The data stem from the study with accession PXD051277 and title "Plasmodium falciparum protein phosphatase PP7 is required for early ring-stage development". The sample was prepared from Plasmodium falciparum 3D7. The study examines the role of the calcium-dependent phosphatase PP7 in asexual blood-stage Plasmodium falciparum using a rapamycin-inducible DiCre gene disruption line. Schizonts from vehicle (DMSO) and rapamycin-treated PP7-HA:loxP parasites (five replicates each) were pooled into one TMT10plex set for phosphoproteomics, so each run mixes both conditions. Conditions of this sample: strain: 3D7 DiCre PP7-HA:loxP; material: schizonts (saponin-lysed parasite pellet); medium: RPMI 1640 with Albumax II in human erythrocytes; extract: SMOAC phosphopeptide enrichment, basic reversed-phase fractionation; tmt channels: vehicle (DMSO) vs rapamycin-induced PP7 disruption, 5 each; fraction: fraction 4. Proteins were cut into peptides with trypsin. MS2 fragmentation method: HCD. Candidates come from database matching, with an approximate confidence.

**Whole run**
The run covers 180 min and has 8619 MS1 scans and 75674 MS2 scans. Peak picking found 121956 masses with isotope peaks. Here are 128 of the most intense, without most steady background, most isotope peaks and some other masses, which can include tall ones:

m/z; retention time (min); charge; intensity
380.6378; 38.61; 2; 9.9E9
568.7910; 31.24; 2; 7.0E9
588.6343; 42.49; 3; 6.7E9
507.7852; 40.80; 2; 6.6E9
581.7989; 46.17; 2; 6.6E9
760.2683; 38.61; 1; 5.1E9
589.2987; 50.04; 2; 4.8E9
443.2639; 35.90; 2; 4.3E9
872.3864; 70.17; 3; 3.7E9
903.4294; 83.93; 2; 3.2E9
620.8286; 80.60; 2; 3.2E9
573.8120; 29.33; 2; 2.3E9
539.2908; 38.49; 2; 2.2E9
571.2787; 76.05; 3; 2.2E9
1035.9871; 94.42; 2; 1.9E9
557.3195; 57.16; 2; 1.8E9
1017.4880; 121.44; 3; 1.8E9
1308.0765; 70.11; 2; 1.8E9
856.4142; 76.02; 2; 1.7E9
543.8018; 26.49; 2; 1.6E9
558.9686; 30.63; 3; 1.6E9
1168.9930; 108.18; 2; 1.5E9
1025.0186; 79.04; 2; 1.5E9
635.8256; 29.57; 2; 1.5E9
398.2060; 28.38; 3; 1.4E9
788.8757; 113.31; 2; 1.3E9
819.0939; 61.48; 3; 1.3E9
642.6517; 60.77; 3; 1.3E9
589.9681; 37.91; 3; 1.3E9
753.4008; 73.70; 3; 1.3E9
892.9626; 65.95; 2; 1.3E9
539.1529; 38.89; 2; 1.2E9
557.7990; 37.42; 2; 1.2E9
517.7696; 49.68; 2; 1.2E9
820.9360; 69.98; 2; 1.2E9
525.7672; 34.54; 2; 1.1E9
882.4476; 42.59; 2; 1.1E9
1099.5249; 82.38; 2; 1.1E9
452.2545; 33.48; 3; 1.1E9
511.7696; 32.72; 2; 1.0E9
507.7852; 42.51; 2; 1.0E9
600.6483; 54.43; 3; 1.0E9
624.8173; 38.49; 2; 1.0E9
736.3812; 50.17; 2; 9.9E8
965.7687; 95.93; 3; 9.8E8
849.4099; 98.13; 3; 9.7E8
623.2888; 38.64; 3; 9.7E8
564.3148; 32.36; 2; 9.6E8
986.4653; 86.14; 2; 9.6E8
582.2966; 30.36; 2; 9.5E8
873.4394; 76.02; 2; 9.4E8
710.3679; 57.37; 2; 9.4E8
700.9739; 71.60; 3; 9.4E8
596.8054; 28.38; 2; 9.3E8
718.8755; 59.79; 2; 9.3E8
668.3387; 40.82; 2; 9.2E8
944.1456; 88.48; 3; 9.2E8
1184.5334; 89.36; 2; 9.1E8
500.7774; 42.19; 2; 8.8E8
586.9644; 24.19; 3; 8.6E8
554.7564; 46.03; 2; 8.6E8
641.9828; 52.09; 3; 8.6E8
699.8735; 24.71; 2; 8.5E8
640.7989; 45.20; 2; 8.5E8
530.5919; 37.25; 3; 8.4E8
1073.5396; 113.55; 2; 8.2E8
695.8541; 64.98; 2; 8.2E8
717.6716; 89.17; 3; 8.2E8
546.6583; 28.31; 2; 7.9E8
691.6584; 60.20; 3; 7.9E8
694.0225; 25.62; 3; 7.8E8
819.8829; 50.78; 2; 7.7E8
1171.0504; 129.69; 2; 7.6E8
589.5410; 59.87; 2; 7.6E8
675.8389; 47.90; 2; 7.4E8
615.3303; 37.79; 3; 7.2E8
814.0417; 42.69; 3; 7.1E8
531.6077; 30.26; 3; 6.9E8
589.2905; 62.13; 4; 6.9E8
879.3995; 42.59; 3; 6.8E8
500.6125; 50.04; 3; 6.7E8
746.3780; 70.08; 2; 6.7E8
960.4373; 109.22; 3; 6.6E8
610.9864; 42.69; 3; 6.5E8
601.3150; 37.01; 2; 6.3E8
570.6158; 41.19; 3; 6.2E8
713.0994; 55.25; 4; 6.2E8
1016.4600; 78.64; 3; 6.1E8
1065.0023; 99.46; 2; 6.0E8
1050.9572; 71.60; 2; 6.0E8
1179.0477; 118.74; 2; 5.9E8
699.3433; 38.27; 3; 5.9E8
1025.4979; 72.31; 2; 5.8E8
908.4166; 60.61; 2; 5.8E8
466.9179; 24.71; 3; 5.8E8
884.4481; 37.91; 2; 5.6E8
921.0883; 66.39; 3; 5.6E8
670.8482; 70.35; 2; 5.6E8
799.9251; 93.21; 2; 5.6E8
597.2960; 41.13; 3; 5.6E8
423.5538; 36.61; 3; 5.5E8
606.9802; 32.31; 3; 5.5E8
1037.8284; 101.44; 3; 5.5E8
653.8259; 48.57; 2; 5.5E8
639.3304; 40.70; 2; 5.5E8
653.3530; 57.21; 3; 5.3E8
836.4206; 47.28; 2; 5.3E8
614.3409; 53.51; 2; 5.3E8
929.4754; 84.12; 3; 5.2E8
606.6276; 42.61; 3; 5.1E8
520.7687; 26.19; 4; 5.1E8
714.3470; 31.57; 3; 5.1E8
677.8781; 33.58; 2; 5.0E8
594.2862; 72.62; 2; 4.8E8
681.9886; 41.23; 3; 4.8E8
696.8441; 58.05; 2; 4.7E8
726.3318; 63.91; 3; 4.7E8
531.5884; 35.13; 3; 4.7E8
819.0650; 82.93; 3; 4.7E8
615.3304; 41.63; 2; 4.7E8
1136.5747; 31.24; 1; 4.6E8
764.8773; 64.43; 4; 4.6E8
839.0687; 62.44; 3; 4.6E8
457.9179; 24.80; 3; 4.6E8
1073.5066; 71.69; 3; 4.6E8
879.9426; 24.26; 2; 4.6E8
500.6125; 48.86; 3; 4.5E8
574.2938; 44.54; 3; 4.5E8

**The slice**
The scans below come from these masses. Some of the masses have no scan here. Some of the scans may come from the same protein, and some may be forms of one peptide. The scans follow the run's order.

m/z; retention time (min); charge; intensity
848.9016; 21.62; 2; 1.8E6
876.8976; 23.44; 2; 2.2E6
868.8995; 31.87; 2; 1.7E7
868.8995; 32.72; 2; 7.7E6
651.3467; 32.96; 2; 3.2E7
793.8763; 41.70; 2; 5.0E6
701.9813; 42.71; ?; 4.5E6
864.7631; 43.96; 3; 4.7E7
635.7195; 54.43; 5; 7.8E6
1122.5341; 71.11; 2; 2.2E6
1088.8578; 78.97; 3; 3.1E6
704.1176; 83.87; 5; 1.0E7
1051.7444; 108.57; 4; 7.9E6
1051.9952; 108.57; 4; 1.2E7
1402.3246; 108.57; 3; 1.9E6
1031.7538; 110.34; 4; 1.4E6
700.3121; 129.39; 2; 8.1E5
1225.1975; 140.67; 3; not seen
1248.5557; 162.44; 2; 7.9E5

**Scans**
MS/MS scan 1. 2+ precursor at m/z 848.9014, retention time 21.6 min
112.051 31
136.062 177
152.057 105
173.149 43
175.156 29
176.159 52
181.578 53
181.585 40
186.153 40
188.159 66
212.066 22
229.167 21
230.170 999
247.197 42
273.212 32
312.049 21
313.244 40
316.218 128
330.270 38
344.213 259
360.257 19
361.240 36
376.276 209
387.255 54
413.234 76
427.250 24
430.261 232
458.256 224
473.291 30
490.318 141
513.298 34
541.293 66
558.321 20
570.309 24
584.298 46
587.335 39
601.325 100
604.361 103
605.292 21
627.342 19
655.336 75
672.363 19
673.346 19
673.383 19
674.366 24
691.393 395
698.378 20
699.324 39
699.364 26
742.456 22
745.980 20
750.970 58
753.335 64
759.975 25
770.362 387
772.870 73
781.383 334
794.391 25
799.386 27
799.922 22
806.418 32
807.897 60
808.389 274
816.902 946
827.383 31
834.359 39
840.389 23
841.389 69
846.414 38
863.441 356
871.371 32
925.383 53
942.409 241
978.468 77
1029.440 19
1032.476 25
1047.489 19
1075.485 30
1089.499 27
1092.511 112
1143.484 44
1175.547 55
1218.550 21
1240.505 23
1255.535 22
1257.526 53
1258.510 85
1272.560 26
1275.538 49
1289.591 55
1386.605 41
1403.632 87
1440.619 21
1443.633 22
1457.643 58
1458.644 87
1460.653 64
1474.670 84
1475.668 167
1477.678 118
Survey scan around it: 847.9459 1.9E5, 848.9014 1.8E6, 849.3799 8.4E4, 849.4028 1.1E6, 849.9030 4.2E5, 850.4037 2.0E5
Candidate sequences:
#1 [TMT6plex]-NNM[Oxidation]NDGDSNNK[TMT6plex] (prob. 0.99)
Protein: Phosphatidylinositol N-acetylglucosaminyltransferase subunit GPI1 (PF3D7_0618900.1, C6KT29)
Assignments:
y1	376.276
y2	490.318
y3	604.361
y4	691.393
y5	806.418
y6	863.441
y7	978.468
y8	1092.511
b1	344.213
b2	458.256
b3	605.292
b5	834.359
y2-NH3	473.291
y3-NH3	587.335
y4-H2O	673.383
y4-NH3	674.366
y6-NH3	846.414
y8-NH3	1075.485
y9-CH4SO	1175.547
y10-CH4SO	1289.591
b3-CH4SO	541.293
b4-CH4SO	655.336
b5-CH4SO	770.362
b6-CH4SO	827.383
b7-CH4SO	942.409
b8-CH4SO	1029.440
b9-CH4SO	1143.484
b10-CH4SO	1257.526
a1	316.218
a2	430.261
precursor-CH4SO 2+	816.902
precursor-NH3 2+	840.389
cleaved tag	230.170

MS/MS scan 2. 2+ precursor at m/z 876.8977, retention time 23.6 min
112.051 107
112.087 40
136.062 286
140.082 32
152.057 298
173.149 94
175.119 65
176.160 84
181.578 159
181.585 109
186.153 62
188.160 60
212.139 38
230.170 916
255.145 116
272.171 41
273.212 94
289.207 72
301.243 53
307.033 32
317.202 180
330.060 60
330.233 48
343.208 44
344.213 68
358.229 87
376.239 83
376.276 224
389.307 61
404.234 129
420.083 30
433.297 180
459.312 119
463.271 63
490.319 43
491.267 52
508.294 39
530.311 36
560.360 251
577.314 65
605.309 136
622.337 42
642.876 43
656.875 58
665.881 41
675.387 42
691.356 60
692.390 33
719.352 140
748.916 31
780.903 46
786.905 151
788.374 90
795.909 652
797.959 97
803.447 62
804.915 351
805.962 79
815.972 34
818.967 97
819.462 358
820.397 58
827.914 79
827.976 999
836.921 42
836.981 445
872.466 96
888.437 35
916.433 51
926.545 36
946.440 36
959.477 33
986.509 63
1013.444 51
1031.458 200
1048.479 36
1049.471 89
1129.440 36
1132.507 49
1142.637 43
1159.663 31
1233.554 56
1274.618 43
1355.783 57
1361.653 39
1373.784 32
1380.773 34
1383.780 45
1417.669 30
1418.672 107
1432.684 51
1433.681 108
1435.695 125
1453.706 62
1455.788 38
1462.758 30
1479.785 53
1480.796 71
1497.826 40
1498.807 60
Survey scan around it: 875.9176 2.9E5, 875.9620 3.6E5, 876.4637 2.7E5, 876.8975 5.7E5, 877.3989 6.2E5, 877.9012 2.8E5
Candidate sequences:
#1 [TMT6plex]-SSSNNS[Phospho]QDTM[Oxidation]K[TMT6plex] (prob. 0.80)
#2 [TMT6plex]-SSSNNSQDT[Phospho]M[Oxidation]K[TMT6plex] (prob. 0.10)
Protein: ENTH domain-containing protein (PF3D7_1459600, Q8IKN5)
Assignments for the first candidate:
y1	376.276
b1	317.202
b2	404.234
b3	491.267
b4	605.309
b5	719.352
b8	1129.440
y2-CH4SO	459.312
y3-CH4SO	560.360
y4-CH4SO	675.387
y5-CH4SO	803.447
b6-H3PO4	788.374
b7-H3PO4	916.433
b8-H3PO4	1031.458
b9-H3PO4	1132.507
a1	289.207
a2	376.239
a3	463.271
a4	577.314
a5	691.356
precursor-H3PO4 2+	827.914
cleaved tag	230.170

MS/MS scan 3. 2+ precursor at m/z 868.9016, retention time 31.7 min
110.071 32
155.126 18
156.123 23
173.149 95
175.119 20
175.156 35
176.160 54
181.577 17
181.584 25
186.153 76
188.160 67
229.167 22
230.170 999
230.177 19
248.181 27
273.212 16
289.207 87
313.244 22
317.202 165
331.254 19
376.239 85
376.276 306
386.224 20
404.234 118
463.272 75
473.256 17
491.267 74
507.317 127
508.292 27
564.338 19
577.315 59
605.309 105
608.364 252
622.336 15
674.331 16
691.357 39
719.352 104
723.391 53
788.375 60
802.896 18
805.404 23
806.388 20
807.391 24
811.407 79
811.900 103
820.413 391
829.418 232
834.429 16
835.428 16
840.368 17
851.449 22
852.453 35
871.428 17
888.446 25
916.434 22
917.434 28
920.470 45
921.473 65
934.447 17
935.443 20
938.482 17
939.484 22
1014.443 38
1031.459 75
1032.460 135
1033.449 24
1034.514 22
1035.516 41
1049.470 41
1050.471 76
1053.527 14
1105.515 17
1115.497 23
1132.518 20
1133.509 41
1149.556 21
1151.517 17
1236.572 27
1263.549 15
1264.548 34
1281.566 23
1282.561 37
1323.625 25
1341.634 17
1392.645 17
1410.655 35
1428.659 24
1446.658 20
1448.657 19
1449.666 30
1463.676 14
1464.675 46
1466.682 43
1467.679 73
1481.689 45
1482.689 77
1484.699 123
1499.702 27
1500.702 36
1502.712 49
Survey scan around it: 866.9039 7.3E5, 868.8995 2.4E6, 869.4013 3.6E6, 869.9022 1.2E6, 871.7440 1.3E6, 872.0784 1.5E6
Candidate sequences:
#1 [TMT6plex]-SSSNNS[Phospho]QDTMK[TMT6plex] (prob. 0.99)
Protein: ENTH domain-containing protein (PF3D7_1459600, Q8IKN5)
Assignments:
y1	376.276
y2	507.317
y3	608.364
y4	723.391
y5	851.449
b1	317.202
b2	404.234
b3	491.267
b4	605.309
b5	719.352
y5-NH3	834.429
y6-H3PO4	920.470
y7-H3PO4	1034.514
b2-H2O	386.224
b3-H2O	473.256
b6-H3PO4	788.375
b7-H3PO4	916.434
b8-H3PO4	1031.459
b10-H3PO4	1263.549
a1	289.207
a2	376.239
a3	463.272
a4	577.315
a5	691.357
cleaved tag	230.170
y5-NH3 13C	835.428

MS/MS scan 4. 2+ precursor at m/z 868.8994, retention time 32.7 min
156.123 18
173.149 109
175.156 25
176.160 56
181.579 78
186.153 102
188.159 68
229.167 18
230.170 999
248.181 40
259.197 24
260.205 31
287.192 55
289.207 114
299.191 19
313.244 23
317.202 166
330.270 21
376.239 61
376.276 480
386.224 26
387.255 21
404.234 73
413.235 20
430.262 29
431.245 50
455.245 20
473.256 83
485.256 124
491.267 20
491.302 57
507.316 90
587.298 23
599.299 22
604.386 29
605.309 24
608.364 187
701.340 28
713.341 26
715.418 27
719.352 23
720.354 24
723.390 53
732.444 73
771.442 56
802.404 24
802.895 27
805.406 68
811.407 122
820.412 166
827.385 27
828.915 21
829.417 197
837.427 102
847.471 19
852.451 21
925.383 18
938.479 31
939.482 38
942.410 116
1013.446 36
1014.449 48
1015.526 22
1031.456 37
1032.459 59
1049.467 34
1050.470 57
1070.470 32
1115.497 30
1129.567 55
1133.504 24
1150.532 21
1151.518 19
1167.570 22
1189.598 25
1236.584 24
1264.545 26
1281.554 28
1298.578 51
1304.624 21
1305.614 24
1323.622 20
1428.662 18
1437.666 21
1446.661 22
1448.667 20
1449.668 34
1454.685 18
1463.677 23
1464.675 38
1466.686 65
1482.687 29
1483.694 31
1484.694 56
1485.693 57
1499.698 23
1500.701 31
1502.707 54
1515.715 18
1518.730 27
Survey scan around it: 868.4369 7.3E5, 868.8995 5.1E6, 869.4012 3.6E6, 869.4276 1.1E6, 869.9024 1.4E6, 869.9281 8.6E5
The same precursor as scan 3. The peaks in common include that scan's b2, b3, b4, b5, y1, y2, y3 and y4.
Candidate sequences:
#1 [TMT6plex]-SSSNNS[Phospho]QDTMK[TMT6plex] (prob. 0.95)
Protein: ENTH domain-containing protein (PF3D7_1459600, Q8IKN5)
Assignments:
y1	376.276
y2	507.316
y3	608.364
y4	723.390
b1	317.202
b2	404.234
b3	491.267
b4	605.309
b5	719.352
b2-H2O	386.224
b3-H2O	473.256
b4-H2O	587.298
b5-H2O	701.340
b8-H3PO4	1031.456
a1	289.207
a2	376.239
cleaved tag	230.170

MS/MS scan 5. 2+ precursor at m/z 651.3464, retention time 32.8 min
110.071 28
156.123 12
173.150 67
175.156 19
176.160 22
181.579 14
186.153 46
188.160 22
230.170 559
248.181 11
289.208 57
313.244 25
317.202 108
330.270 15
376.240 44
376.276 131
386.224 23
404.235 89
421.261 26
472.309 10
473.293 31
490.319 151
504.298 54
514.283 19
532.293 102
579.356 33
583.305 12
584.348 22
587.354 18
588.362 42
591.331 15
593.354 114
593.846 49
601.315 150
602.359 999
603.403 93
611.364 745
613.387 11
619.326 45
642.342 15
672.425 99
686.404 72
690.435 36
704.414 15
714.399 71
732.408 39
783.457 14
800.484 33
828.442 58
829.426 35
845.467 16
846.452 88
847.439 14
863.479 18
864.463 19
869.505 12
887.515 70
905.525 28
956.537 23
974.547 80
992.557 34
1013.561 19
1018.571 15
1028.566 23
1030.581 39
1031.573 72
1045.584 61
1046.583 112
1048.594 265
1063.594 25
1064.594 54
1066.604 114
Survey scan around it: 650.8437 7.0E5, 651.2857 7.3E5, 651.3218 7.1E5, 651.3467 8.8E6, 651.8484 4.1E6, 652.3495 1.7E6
Candidate sequences:
#1 [TMT6plex]-SSQS[Phospho]INK[TMT6plex] (prob. 0.99)
Protein: DNA helicase, putative (PF3D7_0818700, C0H4V8)
Assignments:
y1	376.276
y2	490.319
y3	603.403
b1	317.202
b2	404.235
b3	532.293
y2-H2O	472.309
y2-NH3	473.293
y4-H3PO4	672.425
y5-H3PO4	800.484
y6-H3PO4	887.515
b2-H2O	386.224
b3-H2O	514.283
b4-H3PO4	601.315
b5-H3PO4	714.399
b6-H3PO4	828.442
a1	289.208
a2	376.240
a3	504.298
precursor-H3PO4 2+	602.359
precursor-H2O 2+	642.342
cleaved tag	230.170

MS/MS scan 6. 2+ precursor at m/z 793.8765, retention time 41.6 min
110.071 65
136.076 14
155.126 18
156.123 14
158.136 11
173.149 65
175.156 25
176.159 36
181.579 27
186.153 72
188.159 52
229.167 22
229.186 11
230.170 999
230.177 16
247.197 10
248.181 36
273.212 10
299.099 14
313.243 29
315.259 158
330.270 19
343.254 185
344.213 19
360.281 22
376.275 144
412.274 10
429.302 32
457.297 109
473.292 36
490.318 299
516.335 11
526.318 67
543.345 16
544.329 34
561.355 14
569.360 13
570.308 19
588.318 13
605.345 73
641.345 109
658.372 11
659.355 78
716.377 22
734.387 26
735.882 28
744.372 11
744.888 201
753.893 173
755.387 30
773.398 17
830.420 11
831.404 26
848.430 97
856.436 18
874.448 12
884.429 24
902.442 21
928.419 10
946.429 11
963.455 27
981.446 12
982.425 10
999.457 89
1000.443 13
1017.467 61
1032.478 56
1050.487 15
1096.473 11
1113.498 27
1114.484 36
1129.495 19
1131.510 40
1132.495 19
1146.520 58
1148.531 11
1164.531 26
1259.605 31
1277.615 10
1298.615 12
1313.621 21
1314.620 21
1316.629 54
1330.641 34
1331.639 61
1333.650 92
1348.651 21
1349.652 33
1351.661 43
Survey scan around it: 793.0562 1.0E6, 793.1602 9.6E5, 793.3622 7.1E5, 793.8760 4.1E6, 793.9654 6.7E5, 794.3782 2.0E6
Candidate sequences:
#1 [TMT6plex]-LNS[Phospho]DNEDNK[TMT6plex] (prob. 0.99)
Protein: DNA helicase, putative (PF3D7_0818700, C0H4V8)
Assignments:
y1	376.275
y2	490.318
y3	605.345
y4	734.387
y5	848.430
y6	963.455
b1	343.254
b2	457.297
y2-NH3	473.292
y3-NH3	588.318
y4-H2O	716.377
y5-H2O	830.420
y5-NH3	831.404
y6-NH3	946.429
y7-H3PO4	1032.478
y8-H3PO4	1146.520
b3-H3PO4	526.318
b4-H3PO4	641.345
b5-H3PO4	755.387
b6-H3PO4	884.429
b7-H3PO4	999.457
b8-H3PO4	1113.498
a1	315.259
a2	429.302
precursor-H3PO4 2+	744.888
cleaved tag	230.170

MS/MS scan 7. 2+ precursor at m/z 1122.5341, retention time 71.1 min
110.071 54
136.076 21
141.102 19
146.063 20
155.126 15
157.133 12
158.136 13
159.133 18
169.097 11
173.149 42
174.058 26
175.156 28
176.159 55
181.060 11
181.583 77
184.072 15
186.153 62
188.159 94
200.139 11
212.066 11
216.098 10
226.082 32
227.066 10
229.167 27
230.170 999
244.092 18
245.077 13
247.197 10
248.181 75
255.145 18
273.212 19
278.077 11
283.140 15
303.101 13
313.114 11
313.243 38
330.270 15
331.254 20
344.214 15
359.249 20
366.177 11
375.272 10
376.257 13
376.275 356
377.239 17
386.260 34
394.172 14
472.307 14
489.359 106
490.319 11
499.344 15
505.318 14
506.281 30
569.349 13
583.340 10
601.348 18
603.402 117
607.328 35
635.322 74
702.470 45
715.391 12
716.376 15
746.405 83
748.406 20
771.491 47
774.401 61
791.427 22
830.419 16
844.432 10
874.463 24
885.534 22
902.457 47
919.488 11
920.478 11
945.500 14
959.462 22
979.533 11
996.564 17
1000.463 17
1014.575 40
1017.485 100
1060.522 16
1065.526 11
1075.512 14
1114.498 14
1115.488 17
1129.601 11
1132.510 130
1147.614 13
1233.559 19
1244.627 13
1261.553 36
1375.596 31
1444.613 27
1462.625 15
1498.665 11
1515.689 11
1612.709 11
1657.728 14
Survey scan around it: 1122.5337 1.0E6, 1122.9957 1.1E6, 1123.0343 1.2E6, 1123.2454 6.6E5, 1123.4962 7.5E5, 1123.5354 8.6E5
Candidate sequences:
#1 [Acetyl]-MENK[TMT6plex]QDDENS[Phospho]VNIK[TMT6plex] (prob. 0.99)
Protein: Ribosomal RNA small subunit methyltransferase NEP1, putative (PF3D7_0821500, Q8IB49)
Assignments:
y1	376.275
y2	489.359
y3	603.402
y4	702.470
b1	174.058
b2	303.101
b4	774.401
b5	902.457
b6	1017.485
b7	1132.510
b8	1261.553
b9	1375.596
y1-NH3	359.249
y5-H3PO4	771.491
y6-H3PO4	885.534
y7-H3PO4	1014.575
y8-H3PO4	1129.601
y9-H3PO4	1244.627
b6-NH3	1000.463
b7-H2O	1114.498
b7-NH3	1115.488
b10-H3PO4	1444.613
b12-H3PO4	1657.728
a1	146.063
a4	746.405
a5	874.463
a8	1233.559
int(ENK[TMT6plex]-H2O)	583.340
int(ENK[TMT6plex])	601.348
int(NK[TMT6plex]QD)	715.391
int(K[TMT6plex]QDD)	716.376
cleaved tag	230.170

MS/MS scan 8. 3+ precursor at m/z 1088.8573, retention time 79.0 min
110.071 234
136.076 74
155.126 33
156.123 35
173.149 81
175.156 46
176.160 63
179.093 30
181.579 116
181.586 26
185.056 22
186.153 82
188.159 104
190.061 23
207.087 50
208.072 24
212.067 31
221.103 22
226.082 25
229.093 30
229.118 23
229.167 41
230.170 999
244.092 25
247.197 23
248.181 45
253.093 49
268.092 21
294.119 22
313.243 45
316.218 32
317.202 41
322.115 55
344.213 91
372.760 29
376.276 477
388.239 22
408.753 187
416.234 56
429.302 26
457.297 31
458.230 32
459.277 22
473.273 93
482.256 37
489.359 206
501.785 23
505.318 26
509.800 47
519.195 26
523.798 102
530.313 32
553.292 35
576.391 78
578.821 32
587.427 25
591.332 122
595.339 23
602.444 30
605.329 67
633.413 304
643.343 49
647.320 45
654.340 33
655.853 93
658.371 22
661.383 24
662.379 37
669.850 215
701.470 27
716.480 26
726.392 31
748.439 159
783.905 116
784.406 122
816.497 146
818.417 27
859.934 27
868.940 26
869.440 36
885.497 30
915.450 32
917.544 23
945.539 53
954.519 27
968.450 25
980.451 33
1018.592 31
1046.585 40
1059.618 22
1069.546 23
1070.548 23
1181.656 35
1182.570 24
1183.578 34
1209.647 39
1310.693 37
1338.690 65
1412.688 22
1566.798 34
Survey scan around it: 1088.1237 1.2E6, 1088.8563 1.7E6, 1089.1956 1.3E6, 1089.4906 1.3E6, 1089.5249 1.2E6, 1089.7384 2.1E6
Candidate sequences:
#1 [TMT6plex]-NK[TMT6plex]DETYEIDS[Phospho]TVENDSHDGSLK[TMT6plex] with an M+1 precursor (prob. 0.90)
Protein: Pre-mRNA-processing-splicing factor 8, putative (PF3D7_0405400, Q8I1X5)
Assignments:
y1	376.276
y2	489.359
y3	576.391
y4	633.413
y5	748.439
y6	885.497
b1	344.213
b2	701.470
b3	816.497
b3 2+	408.753
b4	945.539
b4 2+	473.273
b5	1046.585
b5 2+	523.798
b6	1209.647
b6 2+	605.329
b7	1338.690
b7 2+	669.850
b8 2+	726.392
b9	1566.798
b9 2+	783.905
y7-H2O	954.519
y8-H2O	1069.546
y11-NH3	1412.688
b10-H3PO4 2+	818.417
b11-H3PO4 2+	868.940
a1	316.218
a4	917.544
a5	1018.592
a6	1181.656
a7	1310.693
int(EN-H2O)	226.082
int(ID)	229.118
int(EN)	244.092
int(HD)	253.093
immonium H	110.071
immonium Y	136.076
cleaved tag	230.170
b9 2+ 13C	784.406
b11-H3PO4 2+ 13C	869.440
y8-H2O 13C	1070.548

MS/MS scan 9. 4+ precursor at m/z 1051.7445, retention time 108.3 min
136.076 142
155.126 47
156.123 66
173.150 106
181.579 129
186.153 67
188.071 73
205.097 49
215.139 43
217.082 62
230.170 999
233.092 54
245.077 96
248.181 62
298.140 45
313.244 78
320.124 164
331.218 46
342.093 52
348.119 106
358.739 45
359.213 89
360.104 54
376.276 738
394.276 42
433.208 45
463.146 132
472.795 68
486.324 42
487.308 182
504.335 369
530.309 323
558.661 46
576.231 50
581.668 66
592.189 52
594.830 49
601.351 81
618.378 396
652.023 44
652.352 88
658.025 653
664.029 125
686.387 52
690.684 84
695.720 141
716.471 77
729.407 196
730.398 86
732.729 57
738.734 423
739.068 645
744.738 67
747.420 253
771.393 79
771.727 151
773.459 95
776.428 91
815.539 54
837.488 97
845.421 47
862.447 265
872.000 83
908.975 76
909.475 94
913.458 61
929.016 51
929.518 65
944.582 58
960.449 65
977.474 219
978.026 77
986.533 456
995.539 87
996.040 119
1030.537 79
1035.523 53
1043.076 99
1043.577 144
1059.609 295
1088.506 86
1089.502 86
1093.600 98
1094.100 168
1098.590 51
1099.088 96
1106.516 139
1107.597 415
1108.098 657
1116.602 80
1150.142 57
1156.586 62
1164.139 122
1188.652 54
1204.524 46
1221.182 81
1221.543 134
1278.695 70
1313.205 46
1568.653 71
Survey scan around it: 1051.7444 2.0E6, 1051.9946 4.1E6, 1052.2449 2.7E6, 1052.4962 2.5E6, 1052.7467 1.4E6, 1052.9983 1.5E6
Candidate sequences:
#1 [TMT6plex]-EK[TMT6plex]VEDEK[TMT6plex]QS[Phospho]NDIEILDS[Phospho]YDEDDENQK[TMT6plex] (prob. 0.95)
Protein: DNA helicase, putative (PF3D7_0818700, C0H4V8)
Assignments:
y1	376.276
y2	504.335
y3	618.378
y4	747.420
y5	862.447
y6	977.474
y7	1106.516
y8	1221.543
b1	359.213
b2	716.471
b2 2+	358.739
b3	815.539
b4	944.582
b4 2+	472.795
b5	1059.609
b5 2+	530.309
b6	1188.652
b6 2+	594.830
b7 2+	773.459
b8 2+	837.488
b8 3+	558.661
b11 2+	1035.523
b11 3+	690.684
b13 2+	1156.586
b13 3+	771.393
y2-H2O	486.324
y2-NH3	487.308
y3-NH3	601.351
y4-H2O	729.407
y4-NH3	730.398
y5-NH3	845.421
y6-NH3	960.449
y7-H2O	1088.506
y8-NH3	1204.524
y11-H3PO4	1568.653
b9-H3PO4 2+	872.000
b10-H3PO4 2+	929.016
b11-H3PO4 2+	986.533
b12-H3PO4 2+	1043.076
b13-H3PO4 2+	1107.597
b14-H3PO4 2+	1164.139
a1	331.218
int(ED-CO)	217.082
int(ED)	245.077
int(DED-H2O)	342.093
int(DED)	360.104
immonium Y	136.076
cleaved tag	230.170
b13 3+ 13C	771.727
b10-H3PO4 2+ 13C	929.518
b12-H3PO4 2+ 13C	1043.577
y7-H2O 13C	1089.502
b13-H3PO4 2+ 13C	1108.098

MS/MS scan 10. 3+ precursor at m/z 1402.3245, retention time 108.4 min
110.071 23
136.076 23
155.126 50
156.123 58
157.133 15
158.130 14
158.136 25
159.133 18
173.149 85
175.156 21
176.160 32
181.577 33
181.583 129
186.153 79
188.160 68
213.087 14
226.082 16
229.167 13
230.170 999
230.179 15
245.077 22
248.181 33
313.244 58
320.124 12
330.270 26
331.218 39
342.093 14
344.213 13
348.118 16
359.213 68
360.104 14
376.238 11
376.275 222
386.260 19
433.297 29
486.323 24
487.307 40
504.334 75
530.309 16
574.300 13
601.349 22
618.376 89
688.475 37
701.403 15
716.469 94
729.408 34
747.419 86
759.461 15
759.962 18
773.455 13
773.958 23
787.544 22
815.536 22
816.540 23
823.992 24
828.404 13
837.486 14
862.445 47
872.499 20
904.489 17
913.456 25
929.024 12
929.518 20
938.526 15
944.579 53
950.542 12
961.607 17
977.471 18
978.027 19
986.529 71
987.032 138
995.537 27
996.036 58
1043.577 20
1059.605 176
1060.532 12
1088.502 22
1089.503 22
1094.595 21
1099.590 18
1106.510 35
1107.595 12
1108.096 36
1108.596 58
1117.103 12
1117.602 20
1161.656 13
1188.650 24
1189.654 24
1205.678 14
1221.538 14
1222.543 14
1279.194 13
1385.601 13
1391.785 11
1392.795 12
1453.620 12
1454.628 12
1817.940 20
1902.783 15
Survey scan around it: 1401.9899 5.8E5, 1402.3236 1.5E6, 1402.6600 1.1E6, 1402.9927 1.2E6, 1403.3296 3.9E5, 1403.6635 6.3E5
Candidate sequences:
#1 [TMT6plex]-EK[TMT6plex]VEDEK[TMT6plex]QS[Phospho]NDIEILDS[Phospho]YDEDDENQK[TMT6plex] with an M+1 precursor (prob. 0.90)
#2 [TMT6plex]-EK[TMT6plex]VEDEK[TMT6plex]QS[Phospho]NDIEILDSY[Phospho]DEDDENQK[TMT6plex] with an M+1 precursor (prob. 0.10)
Protein: DNA helicase, putative (PF3D7_0818700, C0H4V8)
Assignments for the first candidate:
y1	376.275
y2	504.334
y3	618.376
y4	747.419
y5	862.445
y6	977.471
y7	1106.510
y8	1221.538
b1	359.213
b2	716.469
b3	815.536
b4	944.579
b5	1059.605
b5 2+	530.309
b6	1188.650
b7 2+	773.455
b8 2+	837.486
y2-H2O	486.323
y2-NH3	487.307
y3-NH3	601.349
y4-H2O	729.408
y7-H2O	1088.502
y10-H3PO4	1453.620
b10-H3PO4 2+	929.024
b11-H3PO4 2+	986.529
b13-H3PO4 2+	1107.595
a1	331.218
a2	688.475
a3	787.544
int(DED-H2O)	342.093
int(DED)	360.104
int(K[TMT6plex]VED)	701.403
immonium Y	136.076
cleaved tag	230.170
b7 2+ 13C	773.958
b3 13C	816.540
b10-H3PO4 2+ 13C	929.518
b11-H3PO4 2+ 13C	987.032
y7-H2O 13C	1089.503
b13-H3PO4 2+ 13C	1108.096
b13-H3PO4 2+ 13C2	1108.596
b6 13C	1189.654
y8 13C	1222.543
y10-H3PO4 13C	1454.628

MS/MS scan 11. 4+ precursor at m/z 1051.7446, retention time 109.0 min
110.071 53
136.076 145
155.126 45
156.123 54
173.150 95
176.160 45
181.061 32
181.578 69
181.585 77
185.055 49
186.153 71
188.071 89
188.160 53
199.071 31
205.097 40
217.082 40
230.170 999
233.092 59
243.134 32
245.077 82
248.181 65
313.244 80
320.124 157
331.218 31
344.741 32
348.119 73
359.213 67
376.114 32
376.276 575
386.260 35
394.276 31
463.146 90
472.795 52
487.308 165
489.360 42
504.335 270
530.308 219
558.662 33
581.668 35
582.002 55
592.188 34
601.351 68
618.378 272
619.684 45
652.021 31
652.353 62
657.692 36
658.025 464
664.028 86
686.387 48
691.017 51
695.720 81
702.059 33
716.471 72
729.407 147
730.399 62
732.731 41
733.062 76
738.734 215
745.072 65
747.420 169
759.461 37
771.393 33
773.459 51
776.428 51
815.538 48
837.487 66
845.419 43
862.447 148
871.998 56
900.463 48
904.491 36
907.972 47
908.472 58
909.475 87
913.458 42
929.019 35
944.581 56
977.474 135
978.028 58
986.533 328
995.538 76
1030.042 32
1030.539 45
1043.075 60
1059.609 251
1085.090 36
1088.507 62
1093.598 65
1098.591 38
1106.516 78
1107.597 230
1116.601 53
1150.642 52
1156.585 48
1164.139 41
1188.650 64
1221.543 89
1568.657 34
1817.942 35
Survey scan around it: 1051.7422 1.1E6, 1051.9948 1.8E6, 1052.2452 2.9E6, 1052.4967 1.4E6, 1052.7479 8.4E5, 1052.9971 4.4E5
Same precursor as scan 9. The peaks in common include that scan's y1, y2, y3, y4, y5, y6, y7 and y8.
Candidate sequences:
#1 [TMT6plex]-EK[TMT6plex]VEDEK[TMT6plex]QS[Phospho]NDIEILDS[Phospho]YDEDDENQK[TMT6plex] (prob. 0.95)
#2 [TMT6plex]-EK[TMT6plex]VEDEK[TMT6plex]QS[Phospho]NDIEILDSY[Phospho]DEDDENQK[TMT6plex] (prob. 0.05)
Protein: DNA helicase, putative (PF3D7_0818700, C0H4V8)
Assignments for the first candidate:
y1	376.276
y2	504.335
y3	618.378
y4	747.420
y5	862.447
y6	977.474
y7	1106.516
y8	1221.543
b1	359.213
b2	716.471
b3	815.538
b4	944.581
b4 2+	472.795
b5	1059.609
b5 2+	530.308
b6	1188.650
b7 2+	773.459
b8 2+	837.487
b8 3+	558.662
b13 2+	1156.585
b13 3+	771.393
y2-NH3	487.308
y3-NH3	601.351
y4-H2O	729.407
y4-NH3	730.399
y5-NH3	845.419
y7-H2O	1088.507
y11-H3PO4	1568.657
b9-H3PO4 2+	871.998
b10-H3PO4 2+	929.019
b11-H3PO4 2+	986.533
b12-H3PO4 2+	1043.075
b13-H3PO4 2+	1107.597
b14-H3PO4 2+	1164.139
a1	331.218
int(ED-CO)	217.082
int(IE)	243.134
int(ED)	245.077
immonium Y	136.076
cleaved tag	230.170

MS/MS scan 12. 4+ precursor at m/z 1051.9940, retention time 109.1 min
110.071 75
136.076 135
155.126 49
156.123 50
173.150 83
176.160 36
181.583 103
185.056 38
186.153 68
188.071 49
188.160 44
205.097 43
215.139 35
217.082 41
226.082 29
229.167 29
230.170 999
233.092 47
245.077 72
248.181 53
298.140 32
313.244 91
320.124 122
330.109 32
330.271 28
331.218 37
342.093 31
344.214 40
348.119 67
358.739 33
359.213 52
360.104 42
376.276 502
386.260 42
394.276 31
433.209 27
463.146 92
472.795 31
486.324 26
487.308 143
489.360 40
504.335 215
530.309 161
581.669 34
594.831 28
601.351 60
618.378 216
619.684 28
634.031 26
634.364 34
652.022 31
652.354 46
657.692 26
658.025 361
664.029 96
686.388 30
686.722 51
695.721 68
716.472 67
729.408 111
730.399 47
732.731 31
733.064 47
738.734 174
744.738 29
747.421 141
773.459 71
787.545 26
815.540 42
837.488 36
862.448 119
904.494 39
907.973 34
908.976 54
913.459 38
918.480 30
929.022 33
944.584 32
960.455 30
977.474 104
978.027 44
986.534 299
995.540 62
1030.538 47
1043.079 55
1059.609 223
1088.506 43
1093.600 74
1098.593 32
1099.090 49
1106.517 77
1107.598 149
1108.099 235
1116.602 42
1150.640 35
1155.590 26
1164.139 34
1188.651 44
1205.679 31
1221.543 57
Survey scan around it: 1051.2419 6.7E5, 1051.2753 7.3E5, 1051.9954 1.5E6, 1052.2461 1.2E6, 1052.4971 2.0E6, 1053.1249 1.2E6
Candidate sequences:
#1 [TMT6plex]-EK[TMT6plex]VEDEK[TMT6plex]QS[Phospho]NDIEILDS[Phospho]YDEDDENQK[TMT6plex] with an M+1 precursor (prob. 0.65)
#2 [TMT6plex]-EK[TMT6plex]VEDEK[TMT6plex]QS[Phospho]NDIEILDSY[Phospho]DEDDENQK[TMT6plex] with an M+1 precursor (prob. 0.30)
Protein: DNA helicase, putative (PF3D7_0818700, C0H4V8)
Assignments for the first candidate:
y1	376.276
y2	504.335
y3	618.378
y4	747.421
y5	862.448
y6	977.474
y7	1106.517
y8	1221.543
b1	359.213
b2	716.472
b2 2+	358.739
b3	815.540
b4	944.584
b4 2+	472.795
b5	1059.609
b5 2+	530.309
b6	1188.651
b6 2+	594.831
b7 2+	773.459
b8 2+	837.488
y2-H2O	486.324
y2-NH3	487.308
y3-NH3	601.351
y4-H2O	729.408
y4-NH3	730.399
y6-NH3	960.455
y7-H2O	1088.506
b10-H3PO4 2+	929.022
b11-H3PO4 2+	986.534
b12-H3PO4 2+	1043.079
b13-H3PO4 2+	1107.598
b14-H3PO4 2+	1164.139
a1	331.218
a3	787.545
int(ED-CO)	217.082
int(ED)	245.077
int(DED-H2O)	342.093
int(DED)	360.104
immonium Y	136.076
cleaved tag	230.170
b13-H3PO4 2+ 13C	1108.099

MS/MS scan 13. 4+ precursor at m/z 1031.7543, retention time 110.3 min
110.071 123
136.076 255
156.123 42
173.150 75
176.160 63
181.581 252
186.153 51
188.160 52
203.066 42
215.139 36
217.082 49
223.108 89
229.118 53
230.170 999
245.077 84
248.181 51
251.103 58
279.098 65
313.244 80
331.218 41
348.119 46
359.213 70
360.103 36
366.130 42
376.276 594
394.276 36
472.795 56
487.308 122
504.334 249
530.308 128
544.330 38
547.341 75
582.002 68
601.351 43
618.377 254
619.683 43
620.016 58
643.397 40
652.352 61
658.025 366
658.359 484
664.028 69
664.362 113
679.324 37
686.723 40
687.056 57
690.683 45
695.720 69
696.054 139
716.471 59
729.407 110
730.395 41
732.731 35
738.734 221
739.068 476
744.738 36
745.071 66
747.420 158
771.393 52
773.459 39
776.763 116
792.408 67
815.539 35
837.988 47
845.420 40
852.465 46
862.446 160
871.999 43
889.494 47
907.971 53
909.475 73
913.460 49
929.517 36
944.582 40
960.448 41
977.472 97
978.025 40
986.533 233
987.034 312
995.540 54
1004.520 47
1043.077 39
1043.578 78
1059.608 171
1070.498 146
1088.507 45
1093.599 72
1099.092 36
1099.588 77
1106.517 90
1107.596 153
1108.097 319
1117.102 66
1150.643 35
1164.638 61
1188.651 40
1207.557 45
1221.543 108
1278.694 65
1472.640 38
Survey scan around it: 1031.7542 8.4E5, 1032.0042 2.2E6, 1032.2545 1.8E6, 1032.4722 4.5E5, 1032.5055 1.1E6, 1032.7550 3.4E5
Against scan 9, the neutral mass is about 79.96 Da lighter. Shared peaks include that scan's y1, y2, y3, y4, y5, y6, y7 and y8.
Candidate sequences:
#1 [TMT6plex]-EK[TMT6plex]VEDEK[TMT6plex]QS[Phospho]NDIEILDSYDEDDENQK[TMT6plex] (prob. 0.99)
Protein: DNA helicase, putative (PF3D7_0818700, C0H4V8)
Assignments:
y1	376.276
y2	504.334
y3	618.377
y4	747.420
y5	862.446
y6	977.472
y7	1106.517
y8	1221.543
b1	359.213
b2	716.471
b3	815.539
b4	944.582
b4 2+	472.795
b5	1059.608
b5 2+	530.308
b6	1188.651
b7 2+	773.459
b11 3+	690.683
b13 3+	771.393
b24 3+	1207.557
y2-NH3	487.308
y3-NH3	601.351
y4-H2O	729.407
y4-NH3	730.395
y5-NH3	845.420
y6-NH3	960.448
y7-H2O	1088.507
b9-H3PO4 2+	871.999
b11-H3PO4 2+	986.533
b12-H3PO4 2+	1043.077
b13-H3PO4 2+	1107.596
a1	331.218
int(DSY-H2O)	348.119
int(DED)	360.103
int(DSY)	366.130
immonium Y	136.076
cleaved tag	230.170
b11-H3PO4 2+ 13C	987.034
b12-H3PO4 2+ 13C	1043.578
b13-H3PO4 2+ 13C	1108.097

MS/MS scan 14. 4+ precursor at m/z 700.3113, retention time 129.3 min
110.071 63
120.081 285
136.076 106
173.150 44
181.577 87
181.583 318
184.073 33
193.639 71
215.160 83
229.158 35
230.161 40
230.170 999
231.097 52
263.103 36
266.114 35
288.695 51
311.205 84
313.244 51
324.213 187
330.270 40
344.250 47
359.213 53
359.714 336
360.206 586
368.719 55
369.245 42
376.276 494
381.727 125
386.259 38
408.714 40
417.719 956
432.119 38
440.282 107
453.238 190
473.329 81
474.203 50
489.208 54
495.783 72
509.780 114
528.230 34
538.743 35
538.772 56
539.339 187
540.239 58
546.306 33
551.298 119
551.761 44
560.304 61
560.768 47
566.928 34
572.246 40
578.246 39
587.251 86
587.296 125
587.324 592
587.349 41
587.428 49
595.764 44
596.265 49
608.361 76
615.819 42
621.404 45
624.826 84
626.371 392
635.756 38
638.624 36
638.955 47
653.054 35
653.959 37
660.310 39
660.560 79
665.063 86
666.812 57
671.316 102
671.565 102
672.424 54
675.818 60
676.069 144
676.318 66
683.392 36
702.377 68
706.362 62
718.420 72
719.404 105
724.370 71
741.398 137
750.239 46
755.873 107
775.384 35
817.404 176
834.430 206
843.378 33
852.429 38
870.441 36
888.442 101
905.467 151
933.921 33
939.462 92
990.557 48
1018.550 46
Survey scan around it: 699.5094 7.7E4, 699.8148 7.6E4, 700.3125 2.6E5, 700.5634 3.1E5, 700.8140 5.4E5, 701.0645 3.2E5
Candidate sequences: no confident match

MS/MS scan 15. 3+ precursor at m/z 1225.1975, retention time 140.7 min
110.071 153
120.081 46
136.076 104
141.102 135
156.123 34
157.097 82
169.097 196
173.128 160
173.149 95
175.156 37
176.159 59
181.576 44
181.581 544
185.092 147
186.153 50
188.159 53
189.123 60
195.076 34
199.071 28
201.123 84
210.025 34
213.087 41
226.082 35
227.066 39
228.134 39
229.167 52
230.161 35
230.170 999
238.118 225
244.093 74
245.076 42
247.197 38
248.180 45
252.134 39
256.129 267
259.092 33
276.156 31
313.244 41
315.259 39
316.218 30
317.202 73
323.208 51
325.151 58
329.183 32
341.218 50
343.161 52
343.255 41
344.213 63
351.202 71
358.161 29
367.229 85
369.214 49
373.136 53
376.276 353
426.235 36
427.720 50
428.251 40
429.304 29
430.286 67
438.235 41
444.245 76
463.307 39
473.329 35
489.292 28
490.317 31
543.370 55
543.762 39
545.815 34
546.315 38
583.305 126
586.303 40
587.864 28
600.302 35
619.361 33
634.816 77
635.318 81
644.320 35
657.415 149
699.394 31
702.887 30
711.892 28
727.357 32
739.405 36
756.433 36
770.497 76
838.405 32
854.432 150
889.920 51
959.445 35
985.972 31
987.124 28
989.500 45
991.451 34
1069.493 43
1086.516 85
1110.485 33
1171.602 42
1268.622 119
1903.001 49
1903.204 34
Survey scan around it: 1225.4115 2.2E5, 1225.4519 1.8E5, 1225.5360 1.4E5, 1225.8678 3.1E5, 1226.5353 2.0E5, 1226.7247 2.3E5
Candidate sequences: unidentified

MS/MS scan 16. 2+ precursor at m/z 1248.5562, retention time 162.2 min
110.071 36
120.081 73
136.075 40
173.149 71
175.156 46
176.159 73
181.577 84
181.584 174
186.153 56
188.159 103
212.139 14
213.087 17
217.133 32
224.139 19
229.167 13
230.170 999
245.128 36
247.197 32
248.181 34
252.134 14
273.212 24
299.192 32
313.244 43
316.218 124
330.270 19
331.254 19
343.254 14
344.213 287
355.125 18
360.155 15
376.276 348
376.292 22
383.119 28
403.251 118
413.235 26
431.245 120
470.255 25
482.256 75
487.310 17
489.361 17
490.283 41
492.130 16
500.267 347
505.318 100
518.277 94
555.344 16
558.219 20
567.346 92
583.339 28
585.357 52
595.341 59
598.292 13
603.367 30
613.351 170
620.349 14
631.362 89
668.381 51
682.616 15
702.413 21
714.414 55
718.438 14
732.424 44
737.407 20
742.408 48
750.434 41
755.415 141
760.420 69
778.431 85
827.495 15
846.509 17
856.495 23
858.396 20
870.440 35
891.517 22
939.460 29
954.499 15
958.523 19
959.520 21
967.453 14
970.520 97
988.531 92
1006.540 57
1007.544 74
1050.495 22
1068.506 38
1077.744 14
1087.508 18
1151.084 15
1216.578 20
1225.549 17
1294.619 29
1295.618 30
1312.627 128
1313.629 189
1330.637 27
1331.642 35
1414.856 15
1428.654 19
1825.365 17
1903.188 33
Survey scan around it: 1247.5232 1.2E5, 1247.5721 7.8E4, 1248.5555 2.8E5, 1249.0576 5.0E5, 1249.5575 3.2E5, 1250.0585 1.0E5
Candidate sequences:
#1 [TMT6plex]-NSS[Phospho]LFIDPFES[Phospho]DSYEK[TMT6plex] (prob. 0.95)
Protein: Phosphatidylinositol N-acetylglucosaminyltransferase subunit GPI1 (PF3D7_0618900.1, C6KT29)
Assignments:
y1	376.276
y2	505.318
y3	668.381
y4	755.415
y5	870.440
b1	344.213
b2	431.245
b5	858.396
b9	1330.637
y2-H2O	487.310
y4-H2O	737.407
y6-H3PO4	939.460
b2-H2O	413.235
b3-H3PO4	500.267
b4-H3PO4	613.351
b5-H3PO4	760.420
b7-H3PO4	988.531
b7-H2O	1068.506
b9-H2O	1312.627
a1	316.218
a2	403.251
int(DPF)	360.155
immonium F	120.081
immonium Y	136.075
cleaved tag	230.170
b9-H2O 13C	1313.629
b9 13C	1331.642

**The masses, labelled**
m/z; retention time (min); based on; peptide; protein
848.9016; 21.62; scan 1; [TMT6plex]-NNM[Oxidation]NDGDSNNK[TMT6plex]; Phosphatidylinositol N-acetylglucosaminyltransferase subunit GPI1 (C6KT29)
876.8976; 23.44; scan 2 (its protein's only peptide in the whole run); [TMT6plex]-SSSNNS[Phospho]QDTM[Oxidation]K[TMT6plex] (site uncertain); ENTH domain-containing protein (Q8IKN5) (rests on one peptide)
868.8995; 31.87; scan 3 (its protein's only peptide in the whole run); [TMT6plex]-SSSNNS[Phospho]QDTMK[TMT6plex]; ENTH domain-containing protein (Q8IKN5) (rests on one peptide)
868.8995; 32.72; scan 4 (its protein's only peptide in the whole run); [TMT6plex]-SSSNNS[Phospho]QDTMK[TMT6plex]; ENTH domain-containing protein (Q8IKN5) (rests on one peptide)
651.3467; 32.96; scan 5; [TMT6plex]-SSQS[Phospho]INK[TMT6plex]; DNA helicase, putative (C0H4V8)
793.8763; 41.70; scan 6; [TMT6plex]-LNS[Phospho]DNEDNK[TMT6plex]; DNA helicase, putative (C0H4V8)
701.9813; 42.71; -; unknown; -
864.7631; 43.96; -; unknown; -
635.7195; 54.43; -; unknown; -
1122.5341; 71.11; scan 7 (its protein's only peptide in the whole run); [Acetyl]-MENK[TMT6plex]QDDENS[Phospho]VNIK[TMT6plex]; Ribosomal RNA small subunit methyltransferase NEP1, putative (Q8IB49) (rests on one peptide)
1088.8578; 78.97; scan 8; [TMT6plex]-NK[TMT6plex]DETYEIDS[Phospho]TVENDSHDGSLK[TMT6plex] with an M+1 precursor; Pre-mRNA-processing-splicing factor 8, putative (Q8I1X5)
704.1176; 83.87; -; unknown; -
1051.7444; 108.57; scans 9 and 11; [TMT6plex]-EK[TMT6plex]VEDEK[TMT6plex]QS[Phospho]NDIEILDS[Phospho]YDEDDENQK[TMT6plex]; DNA helicase, putative (C0H4V8)
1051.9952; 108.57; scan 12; [TMT6plex]-EK[TMT6plex]VEDEK[TMT6plex]QS[Phospho]NDIEILDS[Phospho]YDEDDENQK[TMT6plex] with an M+1 precursor (site uncertain); DNA helicase, putative (C0H4V8)
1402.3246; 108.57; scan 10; [TMT6plex]-EK[TMT6plex]VEDEK[TMT6plex]QS[Phospho]NDIEILDS[Phospho]YDEDDENQK[TMT6plex] with an M+1 precursor (site uncertain); DNA helicase, putative (C0H4V8)
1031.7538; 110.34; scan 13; [TMT6plex]-EK[TMT6plex]VEDEK[TMT6plex]QS[Phospho]NDIEILDSYDEDDENQK[TMT6plex]; DNA helicase, putative (C0H4V8)
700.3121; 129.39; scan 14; unknown; -
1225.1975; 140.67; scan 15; unknown; -
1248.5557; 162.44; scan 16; [TMT6plex]-NSS[Phospho]LFIDPFES[Phospho]DSYEK[TMT6plex]; Phosphatidylinositol N-acetylglucosaminyltransferase subunit GPI1 (C6KT29)

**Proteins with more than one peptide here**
- Scans 1 and 16: 2 peptides of Phosphatidylinositol N-acetylglucosaminyltransferase subunit GPI1 (PF3D7_0618900.1, C6KT29). These scans cover residues 206-232 of its 729 residues.
- Scans 5, 6, 9, 10, 11, 12 and 13: 3 peptides of DNA helicase, putative (PF3D7_0818700, C0H4V8). These scans cover residues 93-101, 113-138 and 978-984 of its 1223 residues.